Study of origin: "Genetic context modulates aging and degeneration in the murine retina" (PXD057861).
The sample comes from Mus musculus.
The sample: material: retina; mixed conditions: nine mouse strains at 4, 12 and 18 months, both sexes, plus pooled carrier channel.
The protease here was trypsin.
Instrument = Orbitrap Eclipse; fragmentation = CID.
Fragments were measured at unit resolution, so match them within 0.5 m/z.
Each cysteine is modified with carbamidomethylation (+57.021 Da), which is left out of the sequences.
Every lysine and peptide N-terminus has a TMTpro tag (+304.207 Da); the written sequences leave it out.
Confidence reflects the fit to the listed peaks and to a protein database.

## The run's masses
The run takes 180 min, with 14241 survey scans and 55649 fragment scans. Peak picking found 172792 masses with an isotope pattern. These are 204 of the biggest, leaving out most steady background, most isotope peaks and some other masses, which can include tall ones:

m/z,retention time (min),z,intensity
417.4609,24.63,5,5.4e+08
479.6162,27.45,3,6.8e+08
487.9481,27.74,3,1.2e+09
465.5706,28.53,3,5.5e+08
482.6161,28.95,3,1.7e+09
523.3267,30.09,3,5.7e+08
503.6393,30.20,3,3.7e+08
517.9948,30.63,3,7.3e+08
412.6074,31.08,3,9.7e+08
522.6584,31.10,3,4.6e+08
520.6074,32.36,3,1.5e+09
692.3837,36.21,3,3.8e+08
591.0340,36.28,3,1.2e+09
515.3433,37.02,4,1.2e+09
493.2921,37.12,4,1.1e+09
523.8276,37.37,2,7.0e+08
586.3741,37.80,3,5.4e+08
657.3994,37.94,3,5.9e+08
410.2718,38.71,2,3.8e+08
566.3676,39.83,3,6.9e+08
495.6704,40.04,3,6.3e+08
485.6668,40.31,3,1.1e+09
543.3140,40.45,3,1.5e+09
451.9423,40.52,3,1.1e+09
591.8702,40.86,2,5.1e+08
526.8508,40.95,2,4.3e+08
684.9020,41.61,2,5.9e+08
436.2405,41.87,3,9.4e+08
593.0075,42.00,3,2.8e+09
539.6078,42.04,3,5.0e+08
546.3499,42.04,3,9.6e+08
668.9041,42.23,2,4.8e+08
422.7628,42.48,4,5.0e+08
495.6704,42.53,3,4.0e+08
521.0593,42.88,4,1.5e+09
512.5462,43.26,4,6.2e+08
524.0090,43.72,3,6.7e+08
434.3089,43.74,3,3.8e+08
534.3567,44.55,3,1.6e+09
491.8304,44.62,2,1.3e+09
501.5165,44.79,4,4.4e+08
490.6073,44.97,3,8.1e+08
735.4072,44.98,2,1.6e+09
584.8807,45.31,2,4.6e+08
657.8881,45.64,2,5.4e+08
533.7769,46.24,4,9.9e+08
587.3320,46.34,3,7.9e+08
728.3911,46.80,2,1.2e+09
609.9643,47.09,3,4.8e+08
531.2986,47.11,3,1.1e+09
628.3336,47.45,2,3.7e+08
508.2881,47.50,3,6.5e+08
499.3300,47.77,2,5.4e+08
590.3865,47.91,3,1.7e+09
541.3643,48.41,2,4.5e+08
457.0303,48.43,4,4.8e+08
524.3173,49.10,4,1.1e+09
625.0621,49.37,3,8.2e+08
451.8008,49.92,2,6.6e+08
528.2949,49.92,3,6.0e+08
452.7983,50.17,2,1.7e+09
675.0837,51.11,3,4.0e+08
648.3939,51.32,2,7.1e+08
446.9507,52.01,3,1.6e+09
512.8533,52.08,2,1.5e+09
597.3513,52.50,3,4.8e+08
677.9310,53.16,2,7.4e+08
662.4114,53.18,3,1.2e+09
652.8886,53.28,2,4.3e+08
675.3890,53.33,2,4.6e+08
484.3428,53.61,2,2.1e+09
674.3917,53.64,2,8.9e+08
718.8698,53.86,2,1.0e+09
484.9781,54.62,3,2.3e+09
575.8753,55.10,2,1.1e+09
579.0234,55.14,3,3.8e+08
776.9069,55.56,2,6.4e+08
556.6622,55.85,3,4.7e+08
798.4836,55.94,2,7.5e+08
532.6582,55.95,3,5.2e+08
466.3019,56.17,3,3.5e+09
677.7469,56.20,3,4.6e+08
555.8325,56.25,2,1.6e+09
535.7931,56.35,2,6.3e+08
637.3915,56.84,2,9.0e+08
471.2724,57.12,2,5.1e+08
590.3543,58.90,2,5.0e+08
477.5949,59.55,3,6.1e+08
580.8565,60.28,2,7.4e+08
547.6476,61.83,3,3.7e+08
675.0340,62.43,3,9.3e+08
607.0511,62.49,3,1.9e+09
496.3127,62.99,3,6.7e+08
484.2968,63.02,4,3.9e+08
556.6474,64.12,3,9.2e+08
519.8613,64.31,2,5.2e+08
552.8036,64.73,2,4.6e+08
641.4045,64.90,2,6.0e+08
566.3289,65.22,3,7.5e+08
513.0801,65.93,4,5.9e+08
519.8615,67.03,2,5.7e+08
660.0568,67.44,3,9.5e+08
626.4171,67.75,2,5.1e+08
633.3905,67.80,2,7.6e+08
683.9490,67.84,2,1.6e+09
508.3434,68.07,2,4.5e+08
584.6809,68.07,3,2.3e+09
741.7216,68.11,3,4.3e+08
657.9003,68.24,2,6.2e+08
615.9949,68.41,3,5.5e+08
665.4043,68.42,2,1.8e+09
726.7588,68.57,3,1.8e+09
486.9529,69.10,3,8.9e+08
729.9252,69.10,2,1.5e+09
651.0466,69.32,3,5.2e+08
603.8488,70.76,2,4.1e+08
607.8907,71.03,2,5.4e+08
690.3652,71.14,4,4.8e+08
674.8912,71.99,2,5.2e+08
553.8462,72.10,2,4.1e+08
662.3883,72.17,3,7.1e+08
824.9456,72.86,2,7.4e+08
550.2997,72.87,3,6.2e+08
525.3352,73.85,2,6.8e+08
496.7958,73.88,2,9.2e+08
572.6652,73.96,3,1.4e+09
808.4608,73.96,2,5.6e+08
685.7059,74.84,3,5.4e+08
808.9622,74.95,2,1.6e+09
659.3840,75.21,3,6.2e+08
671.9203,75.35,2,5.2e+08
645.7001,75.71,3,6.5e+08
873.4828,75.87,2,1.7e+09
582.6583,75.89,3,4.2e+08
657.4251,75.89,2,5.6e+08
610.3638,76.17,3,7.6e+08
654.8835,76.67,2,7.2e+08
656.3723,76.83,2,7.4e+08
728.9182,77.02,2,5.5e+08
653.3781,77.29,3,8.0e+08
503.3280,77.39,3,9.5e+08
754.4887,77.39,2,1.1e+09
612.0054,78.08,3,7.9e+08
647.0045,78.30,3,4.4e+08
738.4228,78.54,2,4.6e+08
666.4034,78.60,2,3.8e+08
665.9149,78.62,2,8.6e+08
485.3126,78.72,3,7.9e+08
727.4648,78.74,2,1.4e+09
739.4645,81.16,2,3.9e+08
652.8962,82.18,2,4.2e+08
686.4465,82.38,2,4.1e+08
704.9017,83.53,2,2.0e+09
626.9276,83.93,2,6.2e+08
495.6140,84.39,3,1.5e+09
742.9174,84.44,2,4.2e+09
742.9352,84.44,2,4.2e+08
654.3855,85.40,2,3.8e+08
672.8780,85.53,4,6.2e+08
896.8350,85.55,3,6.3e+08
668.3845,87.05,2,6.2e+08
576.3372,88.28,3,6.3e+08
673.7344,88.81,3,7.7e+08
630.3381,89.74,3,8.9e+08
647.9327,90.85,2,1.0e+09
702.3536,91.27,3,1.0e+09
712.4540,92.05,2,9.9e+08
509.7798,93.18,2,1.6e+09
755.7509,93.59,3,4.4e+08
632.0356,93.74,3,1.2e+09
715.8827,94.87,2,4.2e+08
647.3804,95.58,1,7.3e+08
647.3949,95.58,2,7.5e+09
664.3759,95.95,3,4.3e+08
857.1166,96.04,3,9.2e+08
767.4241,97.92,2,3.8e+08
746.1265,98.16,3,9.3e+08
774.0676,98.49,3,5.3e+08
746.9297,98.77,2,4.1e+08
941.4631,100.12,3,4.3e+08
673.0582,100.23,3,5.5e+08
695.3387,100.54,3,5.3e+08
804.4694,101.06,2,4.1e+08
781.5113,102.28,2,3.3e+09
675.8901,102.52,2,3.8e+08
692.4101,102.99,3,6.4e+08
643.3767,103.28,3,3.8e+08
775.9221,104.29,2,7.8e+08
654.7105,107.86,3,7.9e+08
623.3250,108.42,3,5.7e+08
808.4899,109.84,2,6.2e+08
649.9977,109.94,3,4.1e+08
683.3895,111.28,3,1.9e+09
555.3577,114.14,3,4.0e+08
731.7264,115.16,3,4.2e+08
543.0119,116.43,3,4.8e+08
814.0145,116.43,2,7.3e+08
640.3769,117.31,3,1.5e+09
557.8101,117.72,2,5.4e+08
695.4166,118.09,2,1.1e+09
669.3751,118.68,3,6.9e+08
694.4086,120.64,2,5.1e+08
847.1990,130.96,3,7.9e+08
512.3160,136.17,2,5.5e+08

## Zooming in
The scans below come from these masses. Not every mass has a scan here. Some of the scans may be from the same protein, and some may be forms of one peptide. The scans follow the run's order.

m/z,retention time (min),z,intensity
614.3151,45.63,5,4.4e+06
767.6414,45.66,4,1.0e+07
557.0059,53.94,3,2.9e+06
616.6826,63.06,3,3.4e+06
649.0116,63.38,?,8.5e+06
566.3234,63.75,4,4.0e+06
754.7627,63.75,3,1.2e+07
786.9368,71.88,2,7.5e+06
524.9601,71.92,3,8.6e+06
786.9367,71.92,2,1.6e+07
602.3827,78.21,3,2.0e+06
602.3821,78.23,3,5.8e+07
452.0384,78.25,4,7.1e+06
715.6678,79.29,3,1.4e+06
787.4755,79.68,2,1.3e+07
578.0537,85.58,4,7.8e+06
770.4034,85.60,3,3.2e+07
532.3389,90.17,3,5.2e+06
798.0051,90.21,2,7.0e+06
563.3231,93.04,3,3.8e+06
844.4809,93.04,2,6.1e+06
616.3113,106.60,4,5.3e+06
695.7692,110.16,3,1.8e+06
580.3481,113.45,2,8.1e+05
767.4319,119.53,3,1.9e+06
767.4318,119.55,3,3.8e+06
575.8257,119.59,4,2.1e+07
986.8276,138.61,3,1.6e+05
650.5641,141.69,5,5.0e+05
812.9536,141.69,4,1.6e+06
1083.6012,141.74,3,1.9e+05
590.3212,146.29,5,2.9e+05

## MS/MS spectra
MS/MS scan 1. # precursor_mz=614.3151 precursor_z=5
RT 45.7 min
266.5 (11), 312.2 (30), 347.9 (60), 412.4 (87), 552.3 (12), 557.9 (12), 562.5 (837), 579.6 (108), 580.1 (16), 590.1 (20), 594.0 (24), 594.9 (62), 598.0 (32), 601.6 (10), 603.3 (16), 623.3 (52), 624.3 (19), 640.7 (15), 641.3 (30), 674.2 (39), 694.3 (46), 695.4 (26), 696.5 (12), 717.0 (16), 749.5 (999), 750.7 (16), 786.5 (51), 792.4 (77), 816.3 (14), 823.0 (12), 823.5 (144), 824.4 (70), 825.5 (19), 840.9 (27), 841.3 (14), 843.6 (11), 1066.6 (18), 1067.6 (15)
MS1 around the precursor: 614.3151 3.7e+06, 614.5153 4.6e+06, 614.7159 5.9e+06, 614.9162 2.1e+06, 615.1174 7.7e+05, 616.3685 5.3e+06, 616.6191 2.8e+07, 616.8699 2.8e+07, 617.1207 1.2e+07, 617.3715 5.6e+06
Identified fragments:
598.0: y11+++
749.5: y15+++
623.3: b3+
312.2: b3++
694.3: b4+
823.5: b5+
412.4: b5++
624.3: b3+ isotope
695.4: b4+ isotope
824.4: b5+ isotope
ID: SCAAEPEVEPEAHEGDGDKK
Estimated confidence: fairly high

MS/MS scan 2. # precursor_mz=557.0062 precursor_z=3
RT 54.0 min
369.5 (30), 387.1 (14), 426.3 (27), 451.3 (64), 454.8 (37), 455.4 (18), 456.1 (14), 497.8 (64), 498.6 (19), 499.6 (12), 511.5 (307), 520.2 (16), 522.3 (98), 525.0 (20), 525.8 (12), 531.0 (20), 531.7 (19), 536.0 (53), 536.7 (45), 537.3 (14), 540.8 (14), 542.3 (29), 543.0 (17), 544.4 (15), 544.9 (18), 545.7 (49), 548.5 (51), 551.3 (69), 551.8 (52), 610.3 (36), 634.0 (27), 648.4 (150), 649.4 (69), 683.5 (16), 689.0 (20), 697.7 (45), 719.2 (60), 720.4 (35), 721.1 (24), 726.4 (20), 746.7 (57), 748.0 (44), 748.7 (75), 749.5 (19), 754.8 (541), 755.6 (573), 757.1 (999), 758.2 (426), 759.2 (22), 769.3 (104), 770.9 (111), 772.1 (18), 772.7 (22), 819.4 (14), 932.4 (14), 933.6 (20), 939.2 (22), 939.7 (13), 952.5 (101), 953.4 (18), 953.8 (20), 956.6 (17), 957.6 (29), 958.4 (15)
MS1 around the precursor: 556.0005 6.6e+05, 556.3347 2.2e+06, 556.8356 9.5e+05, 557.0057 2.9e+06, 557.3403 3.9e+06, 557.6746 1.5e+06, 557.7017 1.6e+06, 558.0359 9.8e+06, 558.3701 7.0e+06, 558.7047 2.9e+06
Identified fragments:
648.4: y5+
511.5: b4++
697.7: b7++
649.4: y5+ isotope
ID: KNGIPFQTR
Estimated confidence: fairly high

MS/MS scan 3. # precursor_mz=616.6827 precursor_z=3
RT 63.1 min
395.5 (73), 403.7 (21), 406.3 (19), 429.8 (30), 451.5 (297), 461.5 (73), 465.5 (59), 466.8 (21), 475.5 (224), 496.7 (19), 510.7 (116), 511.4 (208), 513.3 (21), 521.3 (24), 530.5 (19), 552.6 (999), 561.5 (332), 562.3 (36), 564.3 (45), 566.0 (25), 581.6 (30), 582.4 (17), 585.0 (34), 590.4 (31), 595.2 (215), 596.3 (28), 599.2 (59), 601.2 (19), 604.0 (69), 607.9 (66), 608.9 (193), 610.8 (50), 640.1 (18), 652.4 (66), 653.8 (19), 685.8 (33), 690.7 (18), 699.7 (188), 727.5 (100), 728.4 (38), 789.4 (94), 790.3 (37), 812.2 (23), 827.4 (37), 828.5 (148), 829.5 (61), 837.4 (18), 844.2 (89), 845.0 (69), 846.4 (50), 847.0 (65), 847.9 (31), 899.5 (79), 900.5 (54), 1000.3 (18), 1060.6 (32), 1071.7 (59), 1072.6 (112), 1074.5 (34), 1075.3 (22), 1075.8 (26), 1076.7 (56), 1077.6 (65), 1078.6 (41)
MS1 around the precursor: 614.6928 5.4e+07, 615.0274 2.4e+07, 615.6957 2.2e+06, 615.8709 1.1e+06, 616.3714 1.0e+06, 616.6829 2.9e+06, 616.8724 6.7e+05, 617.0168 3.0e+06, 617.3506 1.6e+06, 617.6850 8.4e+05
Identified fragments:
451.5: y1+
727.5: y3+
828.5: y4+
899.5: y5+
406.3: b1+
652.4: b3+
789.4: b4+
475.5: b5++
510.7: b6++
561.5: b7++
699.7: b9++
552.6: b7-H2O++
608.9: b8-H2O++
728.4: y3+ isotope
790.3: b4+ isotope
829.5: y4+ isotope
900.5: y5+ isotope
ID: TFVHCATIYK
Estimated confidence: high

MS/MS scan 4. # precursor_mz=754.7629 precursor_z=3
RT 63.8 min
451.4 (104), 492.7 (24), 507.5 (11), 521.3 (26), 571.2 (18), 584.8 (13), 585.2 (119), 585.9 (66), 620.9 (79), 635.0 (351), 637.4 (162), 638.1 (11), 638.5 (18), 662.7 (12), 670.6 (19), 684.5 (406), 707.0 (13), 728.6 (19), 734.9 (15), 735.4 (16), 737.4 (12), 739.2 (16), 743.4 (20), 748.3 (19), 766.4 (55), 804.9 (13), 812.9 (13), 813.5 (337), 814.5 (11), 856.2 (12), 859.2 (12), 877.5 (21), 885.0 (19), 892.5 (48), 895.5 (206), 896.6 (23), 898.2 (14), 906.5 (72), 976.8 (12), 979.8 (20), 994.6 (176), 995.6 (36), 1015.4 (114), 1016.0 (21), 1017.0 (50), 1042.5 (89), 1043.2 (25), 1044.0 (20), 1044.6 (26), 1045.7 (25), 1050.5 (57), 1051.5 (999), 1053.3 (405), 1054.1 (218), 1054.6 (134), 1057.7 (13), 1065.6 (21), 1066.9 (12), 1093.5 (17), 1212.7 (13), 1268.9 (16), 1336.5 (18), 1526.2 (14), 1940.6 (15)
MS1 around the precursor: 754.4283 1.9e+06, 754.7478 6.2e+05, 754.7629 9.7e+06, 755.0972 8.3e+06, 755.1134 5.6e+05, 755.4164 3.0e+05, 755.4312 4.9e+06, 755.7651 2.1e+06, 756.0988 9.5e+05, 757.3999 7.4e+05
Identified fragments:
451.4: y1+
637.4: y2+
766.4: y3+
895.5: y4+
994.6: y5+
492.7: b3++
521.3: b4++
585.2: b5++
635.0: b6++
684.5: b7++
813.5: b9++
906.5: b10++
877.5: y4-H2O+
896.6: y4+ isotope
995.6: y5+ isotope
ID: KSCGQVVEEWK
Estimated confidence: high

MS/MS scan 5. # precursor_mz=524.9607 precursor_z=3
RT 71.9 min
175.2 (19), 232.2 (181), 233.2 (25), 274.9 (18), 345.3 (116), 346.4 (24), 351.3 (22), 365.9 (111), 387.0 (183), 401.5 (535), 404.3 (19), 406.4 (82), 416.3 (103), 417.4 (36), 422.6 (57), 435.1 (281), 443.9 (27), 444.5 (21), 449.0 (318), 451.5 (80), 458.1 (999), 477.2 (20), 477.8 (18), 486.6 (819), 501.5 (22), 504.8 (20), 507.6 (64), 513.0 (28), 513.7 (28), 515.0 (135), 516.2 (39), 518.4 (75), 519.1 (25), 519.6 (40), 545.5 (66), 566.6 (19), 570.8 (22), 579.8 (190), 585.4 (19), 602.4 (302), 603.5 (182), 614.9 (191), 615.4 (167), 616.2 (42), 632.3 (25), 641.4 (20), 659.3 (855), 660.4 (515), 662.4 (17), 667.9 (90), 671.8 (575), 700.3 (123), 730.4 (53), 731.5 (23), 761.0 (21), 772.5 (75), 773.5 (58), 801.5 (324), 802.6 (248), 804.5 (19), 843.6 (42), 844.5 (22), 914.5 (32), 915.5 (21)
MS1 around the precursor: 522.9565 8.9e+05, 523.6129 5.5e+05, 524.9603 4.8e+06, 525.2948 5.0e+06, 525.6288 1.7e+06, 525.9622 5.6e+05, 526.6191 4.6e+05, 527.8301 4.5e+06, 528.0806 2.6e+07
Identified fragments:
232.2: y2+
345.3: y3+
416.3: y4+
545.5: y5+
602.4: y6+
659.3: y7+
772.5: y8+
387.0: y8++
843.6: y9+
404.3: b1+
518.4: b2+
615.4: b3+
730.4: b4+
365.9: b4++
801.5: b5+
401.5: b5++
914.5: b6+
458.1: b6++
486.6: b7++
515.0: b8++
579.8: b9++
614.9: b10++
671.8: b11++
700.3: b12++
449.0: b6-H2O++
417.4: y4+ isotope
731.5: b4+ isotope
844.5: y9+ isotope
915.5: b6+ isotope
ID: VNPDAIGGEALGR
Estimated confidence: high

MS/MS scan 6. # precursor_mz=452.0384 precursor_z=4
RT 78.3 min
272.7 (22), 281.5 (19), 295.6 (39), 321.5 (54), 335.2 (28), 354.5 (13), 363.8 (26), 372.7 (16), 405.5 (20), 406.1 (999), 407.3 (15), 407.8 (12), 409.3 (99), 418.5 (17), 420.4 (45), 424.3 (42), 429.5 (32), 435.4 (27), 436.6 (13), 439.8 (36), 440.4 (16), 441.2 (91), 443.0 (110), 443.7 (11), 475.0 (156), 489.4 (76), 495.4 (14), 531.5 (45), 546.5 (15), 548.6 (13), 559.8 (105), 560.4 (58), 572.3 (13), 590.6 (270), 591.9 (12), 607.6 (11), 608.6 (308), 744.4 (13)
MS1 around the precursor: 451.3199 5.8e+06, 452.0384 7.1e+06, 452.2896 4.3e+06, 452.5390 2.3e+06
Identified fragments:
409.3: y4++
475.0: y5++
559.8: y7++
608.6: y8++
406.1: y8+++
489.4: b2+
590.6: b3+
429.5: b6++
ID: LATPGLMIRPK
Estimated confidence: high

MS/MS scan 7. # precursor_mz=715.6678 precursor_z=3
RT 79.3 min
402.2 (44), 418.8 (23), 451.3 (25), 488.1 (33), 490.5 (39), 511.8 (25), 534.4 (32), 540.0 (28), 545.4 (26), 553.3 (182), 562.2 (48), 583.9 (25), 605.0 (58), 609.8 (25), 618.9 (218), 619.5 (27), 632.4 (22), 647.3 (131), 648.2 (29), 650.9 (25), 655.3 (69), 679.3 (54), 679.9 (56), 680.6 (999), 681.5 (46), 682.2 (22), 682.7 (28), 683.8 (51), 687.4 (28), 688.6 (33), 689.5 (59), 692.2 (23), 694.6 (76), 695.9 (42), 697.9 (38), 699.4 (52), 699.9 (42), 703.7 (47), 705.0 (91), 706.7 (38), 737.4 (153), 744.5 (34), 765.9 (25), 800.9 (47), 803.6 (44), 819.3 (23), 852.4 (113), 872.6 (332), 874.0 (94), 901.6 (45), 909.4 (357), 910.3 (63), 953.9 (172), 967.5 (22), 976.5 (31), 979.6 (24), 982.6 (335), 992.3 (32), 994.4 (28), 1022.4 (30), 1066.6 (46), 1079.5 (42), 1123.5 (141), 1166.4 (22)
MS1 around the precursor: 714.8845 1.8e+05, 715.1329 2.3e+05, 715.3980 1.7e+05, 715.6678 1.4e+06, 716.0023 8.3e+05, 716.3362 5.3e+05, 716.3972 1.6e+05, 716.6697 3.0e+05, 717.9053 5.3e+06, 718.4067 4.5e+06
Identified fragments:
402.2: y3+
737.4: y6+
852.4: y7+
909.4: y8+
1022.4: y9+
511.8: y9++
1079.5: y10+
1166.4: y11+
583.9: y11++
534.4: b2+
819.3: b5+
979.6: b6+
1066.6: b7+
1123.5: b8+
562.2: b8++
618.9: b9++
705.0: b11++
872.6: b14++
953.9: b15++
982.6: b16++
687.4: b4-NH3+
553.3: b8-H2O++
647.3: b3+ or b10++
910.3: y8+ isotope
ID: TQLGDCSGIGDPTHYGY
Estimated confidence: high

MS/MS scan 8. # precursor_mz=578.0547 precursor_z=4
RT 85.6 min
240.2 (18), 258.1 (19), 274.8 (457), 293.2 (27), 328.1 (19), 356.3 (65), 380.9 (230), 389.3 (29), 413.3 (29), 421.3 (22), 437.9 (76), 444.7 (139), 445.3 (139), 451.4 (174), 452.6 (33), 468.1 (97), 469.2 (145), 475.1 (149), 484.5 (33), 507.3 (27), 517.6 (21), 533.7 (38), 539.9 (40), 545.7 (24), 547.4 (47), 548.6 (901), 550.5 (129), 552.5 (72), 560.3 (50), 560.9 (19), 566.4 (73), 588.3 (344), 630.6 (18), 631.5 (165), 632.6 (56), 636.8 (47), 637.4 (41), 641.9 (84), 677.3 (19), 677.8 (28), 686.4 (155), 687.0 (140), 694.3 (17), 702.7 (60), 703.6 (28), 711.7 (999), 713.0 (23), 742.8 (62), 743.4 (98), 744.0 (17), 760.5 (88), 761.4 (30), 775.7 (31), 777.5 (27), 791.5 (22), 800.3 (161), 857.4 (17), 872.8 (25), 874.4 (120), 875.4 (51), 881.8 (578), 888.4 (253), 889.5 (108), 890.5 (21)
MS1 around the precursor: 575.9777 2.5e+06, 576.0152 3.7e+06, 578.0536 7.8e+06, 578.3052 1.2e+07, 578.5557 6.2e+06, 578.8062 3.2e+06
Identified fragments:
451.4: y1+
548.6: y2+
274.8: y2++
775.7: y11++
468.1: b1+
631.5: b2+
760.5: b3+
380.9: b3++
888.4: b4+
636.8: b8++
686.4: b9++
800.3: b11++
881.8: b12++
711.7: y10++ or y3+
743.4: b10++ or b3-NH3+
452.6: y1+ isotope
632.6: b2+ isotope
761.4: b3+ isotope
889.5: b4+ isotope
ID: YYEQPDN[Deamidated]GVLNYPK
Estimated confidence: fairly high

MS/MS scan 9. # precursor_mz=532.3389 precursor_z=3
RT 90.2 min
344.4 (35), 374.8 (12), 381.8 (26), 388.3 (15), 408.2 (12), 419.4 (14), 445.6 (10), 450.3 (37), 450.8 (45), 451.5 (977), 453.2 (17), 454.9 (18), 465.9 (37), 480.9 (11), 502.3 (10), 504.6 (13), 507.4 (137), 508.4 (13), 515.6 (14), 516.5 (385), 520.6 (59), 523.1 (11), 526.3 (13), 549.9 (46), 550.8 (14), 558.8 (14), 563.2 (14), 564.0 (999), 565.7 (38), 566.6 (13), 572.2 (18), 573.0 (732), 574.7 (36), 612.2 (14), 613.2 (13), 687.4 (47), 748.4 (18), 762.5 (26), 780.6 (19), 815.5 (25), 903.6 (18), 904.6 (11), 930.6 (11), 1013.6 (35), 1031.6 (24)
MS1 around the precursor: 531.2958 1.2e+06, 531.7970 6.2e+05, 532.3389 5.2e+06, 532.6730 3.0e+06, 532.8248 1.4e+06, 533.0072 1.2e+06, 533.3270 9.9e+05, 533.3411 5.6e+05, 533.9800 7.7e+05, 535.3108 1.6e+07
Identified fragments:
451.5: y1+
687.4: b4+
344.4: b4++
815.5: b5+
465.9: b6++
1031.6: b7+
516.5: b7++
573.0: b8++
762.5: y4-H2O+
381.8: y4-H2O++
1013.6: b7-H2O+
507.4: b7-H2O++
564.0: b8-H2O++
ID: VLGLQDTIK
Estimated confidence: high

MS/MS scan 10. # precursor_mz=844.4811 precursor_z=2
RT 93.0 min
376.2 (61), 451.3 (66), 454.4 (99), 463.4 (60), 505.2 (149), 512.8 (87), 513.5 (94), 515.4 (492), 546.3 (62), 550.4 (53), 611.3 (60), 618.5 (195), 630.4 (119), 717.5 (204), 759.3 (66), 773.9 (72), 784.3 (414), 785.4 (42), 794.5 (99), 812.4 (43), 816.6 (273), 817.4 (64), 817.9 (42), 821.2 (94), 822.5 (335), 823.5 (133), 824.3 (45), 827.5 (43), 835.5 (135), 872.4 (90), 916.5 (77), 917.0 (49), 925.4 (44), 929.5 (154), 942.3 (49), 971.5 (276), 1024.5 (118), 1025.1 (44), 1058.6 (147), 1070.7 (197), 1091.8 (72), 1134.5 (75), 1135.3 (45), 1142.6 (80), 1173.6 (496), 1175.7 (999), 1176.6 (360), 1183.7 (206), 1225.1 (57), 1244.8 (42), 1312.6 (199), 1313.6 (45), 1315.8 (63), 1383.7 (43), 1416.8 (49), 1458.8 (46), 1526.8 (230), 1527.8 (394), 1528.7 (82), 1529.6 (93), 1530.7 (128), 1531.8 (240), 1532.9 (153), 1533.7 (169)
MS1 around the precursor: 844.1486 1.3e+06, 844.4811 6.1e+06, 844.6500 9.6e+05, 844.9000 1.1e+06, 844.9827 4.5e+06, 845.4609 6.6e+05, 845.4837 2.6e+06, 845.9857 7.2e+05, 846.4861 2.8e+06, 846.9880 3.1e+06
Identified fragments:
515.4: y5+
630.4: y6+
759.3: y7+
872.4: y8+
971.5: y9+
1070.7: y10+
1183.7: y11+
1312.6: y12+
376.2: b1+
505.2: b2+
618.5: b3+
717.5: b4+
816.6: b5+
929.5: b6+
1058.6: b7+
1173.6: b8+
1244.8: b9+
1315.8: b10+
1416.8: b11+
835.5: prec-H2O++
1313.6: y12+ isotope
ID: AELVVIEDAATPR
Estimated confidence: high

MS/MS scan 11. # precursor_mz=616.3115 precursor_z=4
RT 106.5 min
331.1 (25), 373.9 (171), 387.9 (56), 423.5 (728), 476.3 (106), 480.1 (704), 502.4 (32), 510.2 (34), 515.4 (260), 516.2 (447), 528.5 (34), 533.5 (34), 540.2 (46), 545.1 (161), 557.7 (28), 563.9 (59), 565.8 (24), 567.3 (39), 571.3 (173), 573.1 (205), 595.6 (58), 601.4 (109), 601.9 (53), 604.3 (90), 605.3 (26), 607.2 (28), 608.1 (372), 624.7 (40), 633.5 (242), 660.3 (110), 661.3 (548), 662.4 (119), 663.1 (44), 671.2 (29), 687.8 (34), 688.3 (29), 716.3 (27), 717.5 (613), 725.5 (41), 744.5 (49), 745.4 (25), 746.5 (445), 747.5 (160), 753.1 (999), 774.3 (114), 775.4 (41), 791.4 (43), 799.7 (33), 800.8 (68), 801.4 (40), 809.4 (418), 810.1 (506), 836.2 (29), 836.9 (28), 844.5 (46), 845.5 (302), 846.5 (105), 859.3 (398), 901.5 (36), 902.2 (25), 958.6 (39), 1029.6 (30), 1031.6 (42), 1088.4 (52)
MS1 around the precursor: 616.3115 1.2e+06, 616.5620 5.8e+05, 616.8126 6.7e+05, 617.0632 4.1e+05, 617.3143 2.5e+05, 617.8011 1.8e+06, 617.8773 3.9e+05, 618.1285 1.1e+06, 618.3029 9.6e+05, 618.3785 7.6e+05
Identified fragments:
476.3: y3+
604.3: y4+
661.3: y5+
774.3: y6+
1031.6: y8+
516.2: y8++
1088.4: y9+
545.1: y9++
660.3: y11++
717.5: y12++
753.1: y13++
809.4: y14++
859.3: y15++
633.5: b4+
746.5: b5+
373.9: b5++
845.5: b6+
423.5: b6++
958.6: b7+
480.1: b7++
1029.6: b8+
515.4: b8++
608.1: b10++
901.5: b15++
605.3: y4+ isotope
662.4: y5+ isotope
747.5: b5+ isotope
775.4: y6+ isotope
846.5: b6+ isotope
ID: DVGGIVLANACGPCIGQWDR
Estimated confidence: high

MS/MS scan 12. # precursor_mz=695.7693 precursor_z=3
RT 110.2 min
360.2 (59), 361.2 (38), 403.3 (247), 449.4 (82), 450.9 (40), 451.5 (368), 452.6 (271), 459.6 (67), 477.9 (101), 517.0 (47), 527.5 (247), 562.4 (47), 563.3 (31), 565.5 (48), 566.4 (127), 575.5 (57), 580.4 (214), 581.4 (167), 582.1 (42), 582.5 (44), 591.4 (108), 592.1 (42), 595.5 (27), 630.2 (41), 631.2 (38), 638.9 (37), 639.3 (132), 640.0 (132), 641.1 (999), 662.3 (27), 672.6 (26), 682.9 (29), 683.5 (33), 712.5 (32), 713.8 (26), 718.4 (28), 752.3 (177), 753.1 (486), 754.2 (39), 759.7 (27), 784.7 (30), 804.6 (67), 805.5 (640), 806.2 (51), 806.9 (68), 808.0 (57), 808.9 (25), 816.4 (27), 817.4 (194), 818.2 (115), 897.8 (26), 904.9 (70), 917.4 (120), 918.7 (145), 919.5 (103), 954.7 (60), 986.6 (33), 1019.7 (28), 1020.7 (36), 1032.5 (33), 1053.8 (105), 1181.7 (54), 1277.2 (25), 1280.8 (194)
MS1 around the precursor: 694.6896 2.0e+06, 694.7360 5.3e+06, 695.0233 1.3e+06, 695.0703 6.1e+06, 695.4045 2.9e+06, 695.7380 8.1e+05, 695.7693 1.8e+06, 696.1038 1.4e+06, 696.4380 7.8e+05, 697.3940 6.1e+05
Identified fragments:
451.5: y1+
580.4: y2+
805.5: y4+
403.3: y4++
566.4: y7++
784.7: b5+
897.8: b6+
449.4: b6++
954.7: b7+
477.9: b7++
1053.8: b8+
527.5: b8++
591.4: b9++
1280.8: b10+
641.1: b10++
753.1: b12++
562.4: y2-H2O+
ID: VLGPLIGVQVPQEK
Estimated confidence: high

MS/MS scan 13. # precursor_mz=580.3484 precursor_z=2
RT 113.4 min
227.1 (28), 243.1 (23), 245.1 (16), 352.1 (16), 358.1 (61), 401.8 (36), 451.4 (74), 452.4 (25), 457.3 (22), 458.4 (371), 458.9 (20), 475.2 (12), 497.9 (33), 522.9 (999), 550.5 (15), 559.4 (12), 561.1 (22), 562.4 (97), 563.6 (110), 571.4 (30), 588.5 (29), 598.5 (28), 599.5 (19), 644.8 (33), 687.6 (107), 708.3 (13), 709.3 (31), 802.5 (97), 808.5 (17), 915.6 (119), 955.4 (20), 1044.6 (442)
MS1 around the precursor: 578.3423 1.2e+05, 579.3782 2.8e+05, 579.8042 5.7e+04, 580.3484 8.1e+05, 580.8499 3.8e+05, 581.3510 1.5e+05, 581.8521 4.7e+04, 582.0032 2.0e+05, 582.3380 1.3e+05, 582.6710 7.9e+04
Identified fragments:
245.1: y2+
358.1: y3+
588.5: b3+
687.6: b4+
802.5: b5+
915.6: b6+
1044.6: b7+
227.1: y2-H2O+
457.3: b2-H2O+
ID: AVLVDLEP
Estimated confidence: high

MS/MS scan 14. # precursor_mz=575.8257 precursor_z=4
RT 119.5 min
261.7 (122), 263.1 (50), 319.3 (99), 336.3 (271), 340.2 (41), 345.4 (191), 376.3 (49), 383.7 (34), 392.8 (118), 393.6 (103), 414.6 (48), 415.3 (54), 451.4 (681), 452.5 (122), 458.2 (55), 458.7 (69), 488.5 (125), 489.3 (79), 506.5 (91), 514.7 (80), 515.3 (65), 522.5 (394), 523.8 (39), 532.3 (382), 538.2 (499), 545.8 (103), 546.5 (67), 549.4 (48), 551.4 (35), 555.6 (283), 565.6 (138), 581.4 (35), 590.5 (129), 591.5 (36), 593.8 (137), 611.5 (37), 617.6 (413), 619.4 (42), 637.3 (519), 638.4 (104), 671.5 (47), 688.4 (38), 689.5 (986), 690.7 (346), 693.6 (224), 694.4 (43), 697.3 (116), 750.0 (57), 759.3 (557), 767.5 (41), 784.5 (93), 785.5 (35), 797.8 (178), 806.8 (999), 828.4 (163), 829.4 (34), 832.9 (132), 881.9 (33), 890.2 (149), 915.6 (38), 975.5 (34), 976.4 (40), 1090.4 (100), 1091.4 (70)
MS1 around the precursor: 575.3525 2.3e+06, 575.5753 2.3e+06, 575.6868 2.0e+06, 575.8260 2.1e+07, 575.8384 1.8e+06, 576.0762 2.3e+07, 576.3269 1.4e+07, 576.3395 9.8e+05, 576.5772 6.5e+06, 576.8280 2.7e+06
Identified fragments:
451.4: y1+
522.5: y2+
261.7: y2++
319.3: y3++
784.5: y4+
392.8: y4++
806.8: y11++
376.3: b1+
489.3: b2+
590.5: b3+
689.5: b4+
345.4: b4++
514.7: b7++
565.6: b8++
759.3: b11++
832.9: b12++
890.2: b13++
619.4: y3-H2O+
767.5: y4-NH3+
671.5: b4-H2O+
637.3: y3+ or y8++
693.6: y9++ or b10++
452.5: y1+ isotope
591.5: b3+ isotope
690.7: b4+ isotope
785.5: y4+ isotope
ID: ALTVPELTQQMFDAK
Estimated confidence: high

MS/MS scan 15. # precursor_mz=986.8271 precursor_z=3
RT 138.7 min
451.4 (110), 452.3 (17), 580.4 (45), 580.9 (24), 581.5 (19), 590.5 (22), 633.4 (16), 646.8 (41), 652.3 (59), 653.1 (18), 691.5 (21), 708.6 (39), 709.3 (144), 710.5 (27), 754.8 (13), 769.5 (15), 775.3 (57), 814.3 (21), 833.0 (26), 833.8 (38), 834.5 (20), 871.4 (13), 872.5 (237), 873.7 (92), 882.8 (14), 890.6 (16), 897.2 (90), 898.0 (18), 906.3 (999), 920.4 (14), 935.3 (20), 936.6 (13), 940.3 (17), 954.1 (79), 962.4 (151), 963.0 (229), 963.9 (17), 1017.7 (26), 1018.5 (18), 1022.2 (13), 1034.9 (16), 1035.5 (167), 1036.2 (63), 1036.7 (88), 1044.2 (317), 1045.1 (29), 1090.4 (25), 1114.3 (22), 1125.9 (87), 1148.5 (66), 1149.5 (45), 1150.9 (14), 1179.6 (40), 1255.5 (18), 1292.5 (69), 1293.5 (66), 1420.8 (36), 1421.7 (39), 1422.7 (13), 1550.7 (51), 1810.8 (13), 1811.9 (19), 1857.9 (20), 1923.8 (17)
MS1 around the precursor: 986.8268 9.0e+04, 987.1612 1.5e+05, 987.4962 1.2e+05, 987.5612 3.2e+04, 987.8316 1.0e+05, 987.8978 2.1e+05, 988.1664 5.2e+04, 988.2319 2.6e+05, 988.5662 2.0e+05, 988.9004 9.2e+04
Identified fragments:
451.4: y1+
580.4: y2+
709.3: y3+
872.5: y4+
1035.5: y5+
1148.5: y6+
833.8: y10++
652.3: b3+
1179.6: b7+
646.8: b8++
1420.8: b9+
775.3: b10++
1810.8: b12+
906.3: b12++
962.4: b13++
1044.2: b14++
1125.9: b15++
691.5: y3-H2O+
897.2: b12-H2O++
452.3: y1+ isotope
710.5: y3+ isotope
1149.5: y6+ isotope
1421.7: b9+ isotope
ID: AFEPWEDIQENFLYYEEK
Estimated confidence: high

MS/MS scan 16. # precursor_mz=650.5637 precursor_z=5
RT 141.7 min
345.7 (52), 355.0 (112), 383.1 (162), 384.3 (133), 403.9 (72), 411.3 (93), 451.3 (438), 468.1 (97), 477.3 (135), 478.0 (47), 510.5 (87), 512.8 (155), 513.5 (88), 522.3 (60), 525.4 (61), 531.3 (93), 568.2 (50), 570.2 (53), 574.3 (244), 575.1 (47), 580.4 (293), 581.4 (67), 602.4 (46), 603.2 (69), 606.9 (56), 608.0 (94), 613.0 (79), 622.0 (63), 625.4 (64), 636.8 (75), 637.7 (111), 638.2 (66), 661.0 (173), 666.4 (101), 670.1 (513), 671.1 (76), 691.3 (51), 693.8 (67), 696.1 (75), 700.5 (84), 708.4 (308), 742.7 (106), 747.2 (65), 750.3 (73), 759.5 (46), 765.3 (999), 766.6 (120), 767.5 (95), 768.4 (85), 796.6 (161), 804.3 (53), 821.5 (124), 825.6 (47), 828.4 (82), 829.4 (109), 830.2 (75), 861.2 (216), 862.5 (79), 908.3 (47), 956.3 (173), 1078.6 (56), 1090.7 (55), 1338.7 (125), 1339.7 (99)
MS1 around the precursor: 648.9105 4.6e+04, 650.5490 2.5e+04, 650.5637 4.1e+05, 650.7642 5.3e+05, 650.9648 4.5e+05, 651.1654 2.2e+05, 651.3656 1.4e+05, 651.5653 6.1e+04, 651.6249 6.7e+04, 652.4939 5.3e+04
Identified fragments:
451.3: y1+
580.4: y2+
708.4: y3+
355.0: y3++
821.5: y4+
411.3: y4++
468.1: y5++
765.3: y11++
829.4: y12++
956.3: y15++
666.4: b3+
477.3: b6++
512.8: b7++
1338.7: b10+
670.1: b10++
796.6: b13++
861.2: b14++
581.4: y2+ isotope
1339.7: b10+ isotope
ID: ITFTGEADQAPGVEPGDIVLLLQEK
Estimated confidence: fairly high

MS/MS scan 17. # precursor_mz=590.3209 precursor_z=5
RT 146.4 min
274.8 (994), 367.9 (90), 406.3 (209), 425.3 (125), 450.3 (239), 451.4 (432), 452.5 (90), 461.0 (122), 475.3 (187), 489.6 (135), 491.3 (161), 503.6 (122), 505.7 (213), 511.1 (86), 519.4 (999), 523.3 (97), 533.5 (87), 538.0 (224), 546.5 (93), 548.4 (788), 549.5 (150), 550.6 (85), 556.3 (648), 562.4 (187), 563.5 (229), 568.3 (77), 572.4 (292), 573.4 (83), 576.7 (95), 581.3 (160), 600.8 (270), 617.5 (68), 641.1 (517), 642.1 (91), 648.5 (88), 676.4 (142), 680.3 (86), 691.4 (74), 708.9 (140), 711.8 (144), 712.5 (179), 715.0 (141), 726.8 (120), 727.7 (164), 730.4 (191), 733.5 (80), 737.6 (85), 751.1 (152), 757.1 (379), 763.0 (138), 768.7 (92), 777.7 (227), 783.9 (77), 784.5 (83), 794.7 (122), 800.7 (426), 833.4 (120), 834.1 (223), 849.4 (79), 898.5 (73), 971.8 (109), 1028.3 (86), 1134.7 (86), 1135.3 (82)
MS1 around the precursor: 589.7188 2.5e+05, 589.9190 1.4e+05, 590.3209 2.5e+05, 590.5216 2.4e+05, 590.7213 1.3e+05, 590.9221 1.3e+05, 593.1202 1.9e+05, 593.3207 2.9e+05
Identified fragments:
451.4: y1+
548.4: y2+
274.8: y2++
503.6: y7++
641.1: y9++
763.0: y11++
475.3: b2+
849.4: b5+
711.8: b11++
777.7: b12++
834.1: b13++
971.8: b15++
1028.3: b16++
1134.7: y8-H2O+ or b19-H2O++
452.5: y1+ isotope
549.5: y2+ isotope
ID: VAMQDATAQMAMLQFISSGLPK with an M+1 precursor
Estimated confidence: fairly high

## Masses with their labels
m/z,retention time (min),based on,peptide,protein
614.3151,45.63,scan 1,SCAAEPEVEPEAHEGDGDKK,Hdgf
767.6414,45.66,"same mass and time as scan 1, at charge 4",SCAAEPEVEPEAHEGDGDKK,Hdgf
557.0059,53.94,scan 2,KNGIPFQTR,Gstt2
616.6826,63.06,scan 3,TFVHCATIYK,Rhot2
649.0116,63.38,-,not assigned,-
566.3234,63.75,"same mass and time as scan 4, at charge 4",KSCGQVVEEWK,Atp1b2
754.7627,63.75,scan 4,KSCGQVVEEWK,Atp1b2
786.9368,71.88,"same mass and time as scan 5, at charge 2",VNPDAIGGEALGR,a variant or close relative of Hbb-b1
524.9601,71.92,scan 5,VNPDAIGGEALGR,a variant or close relative of Hbb-b1
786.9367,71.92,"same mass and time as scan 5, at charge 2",VNPDAIGGEALGR,a variant or close relative of Hbb-b1
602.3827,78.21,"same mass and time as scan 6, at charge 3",LATPGLMIRPK,Atp1b2
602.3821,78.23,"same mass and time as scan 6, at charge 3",LATPGLMIRPK,Atp1b2
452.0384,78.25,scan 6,LATPGLMIRPK,Atp1b2
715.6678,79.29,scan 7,TQLGDCSGIGDPTHYGY,Atp1b2
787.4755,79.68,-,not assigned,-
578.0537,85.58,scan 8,YYEQPDN[Deamidated]GVLNYPK,Atp1b2
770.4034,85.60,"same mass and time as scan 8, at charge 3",YYEQPDN[Deamidated]GVLNYPK,Atp1b2
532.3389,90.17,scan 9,VLGLQDTIK,Palm
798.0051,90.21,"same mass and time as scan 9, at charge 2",VLGLQDTIK,Palm
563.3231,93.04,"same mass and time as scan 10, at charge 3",AELVVIEDAATPR,Palm
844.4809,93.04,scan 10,AELVVIEDAATPR,Palm
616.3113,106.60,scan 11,DVGGIVLANACGPCIGQWDR,Aco2
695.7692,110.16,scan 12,VLGPLIGVQVPQEK,Gstt2
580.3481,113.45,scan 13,AVLVDLEP,Tubb4b (or a close relative)
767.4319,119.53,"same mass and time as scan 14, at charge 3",ALTVPELTQQMFDAK,Tubb4b (or a close relative)
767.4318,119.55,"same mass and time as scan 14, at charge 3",ALTVPELTQQMFDAK,Tubb4b (or a close relative)
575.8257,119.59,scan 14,ALTVPELTQQMFDAK,Tubb4b (or a close relative)
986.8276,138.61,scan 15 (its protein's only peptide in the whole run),AFEPWEDIQENFLYYEEK,Apobec2 (rests on one peptide)
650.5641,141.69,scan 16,ITFTGEADQAPGVEPGDIVLLLQEK,Dnaja2
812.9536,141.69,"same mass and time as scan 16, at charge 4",ITFTGEADQAPGVEPGDIVLLLQEK,Dnaja2
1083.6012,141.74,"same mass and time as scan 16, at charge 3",ITFTGEADQAPGVEPGDIVLLLQEK,Dnaja2
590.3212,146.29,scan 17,VAMQDATAQMAMLQFISSGLPK with an M+1 precursor,Aco2

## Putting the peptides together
- Scans 2 and 12: 2 peptides of Glutathione S-transferase theta-2 (Gstt2, Q61133). These scans cover residues 23-31 and 118-131 of its 244 residues.
- Scans 4, 6, 7 and 8: 4 peptides of Sodium/potassium-transporting ATPase subunit beta-2 (Atp1b2, P14231). These scans cover residues 8-18, 77-87, 134-147 and 155-171 of its 290 residues.
- Scans 9 and 10: 2 peptides of Paralemmin-1 (Palm, Q9Z0P4). These scans cover residues 316-337 of its 383 residues.
- Scans 11 and 17: 2 peptides of Aconitate hydratase, mitochondrial (Aco2, Q99KI0). These scans cover residues 96-117 and 438-457 of its 780 residues.
- Scans 13 and 14: 2 peptides of Tubulin beta-4B chain (Tubb4b, P68372). These scans cover residues 63-70 and 283-297 of its 445 residues. Each could also come from a close relative.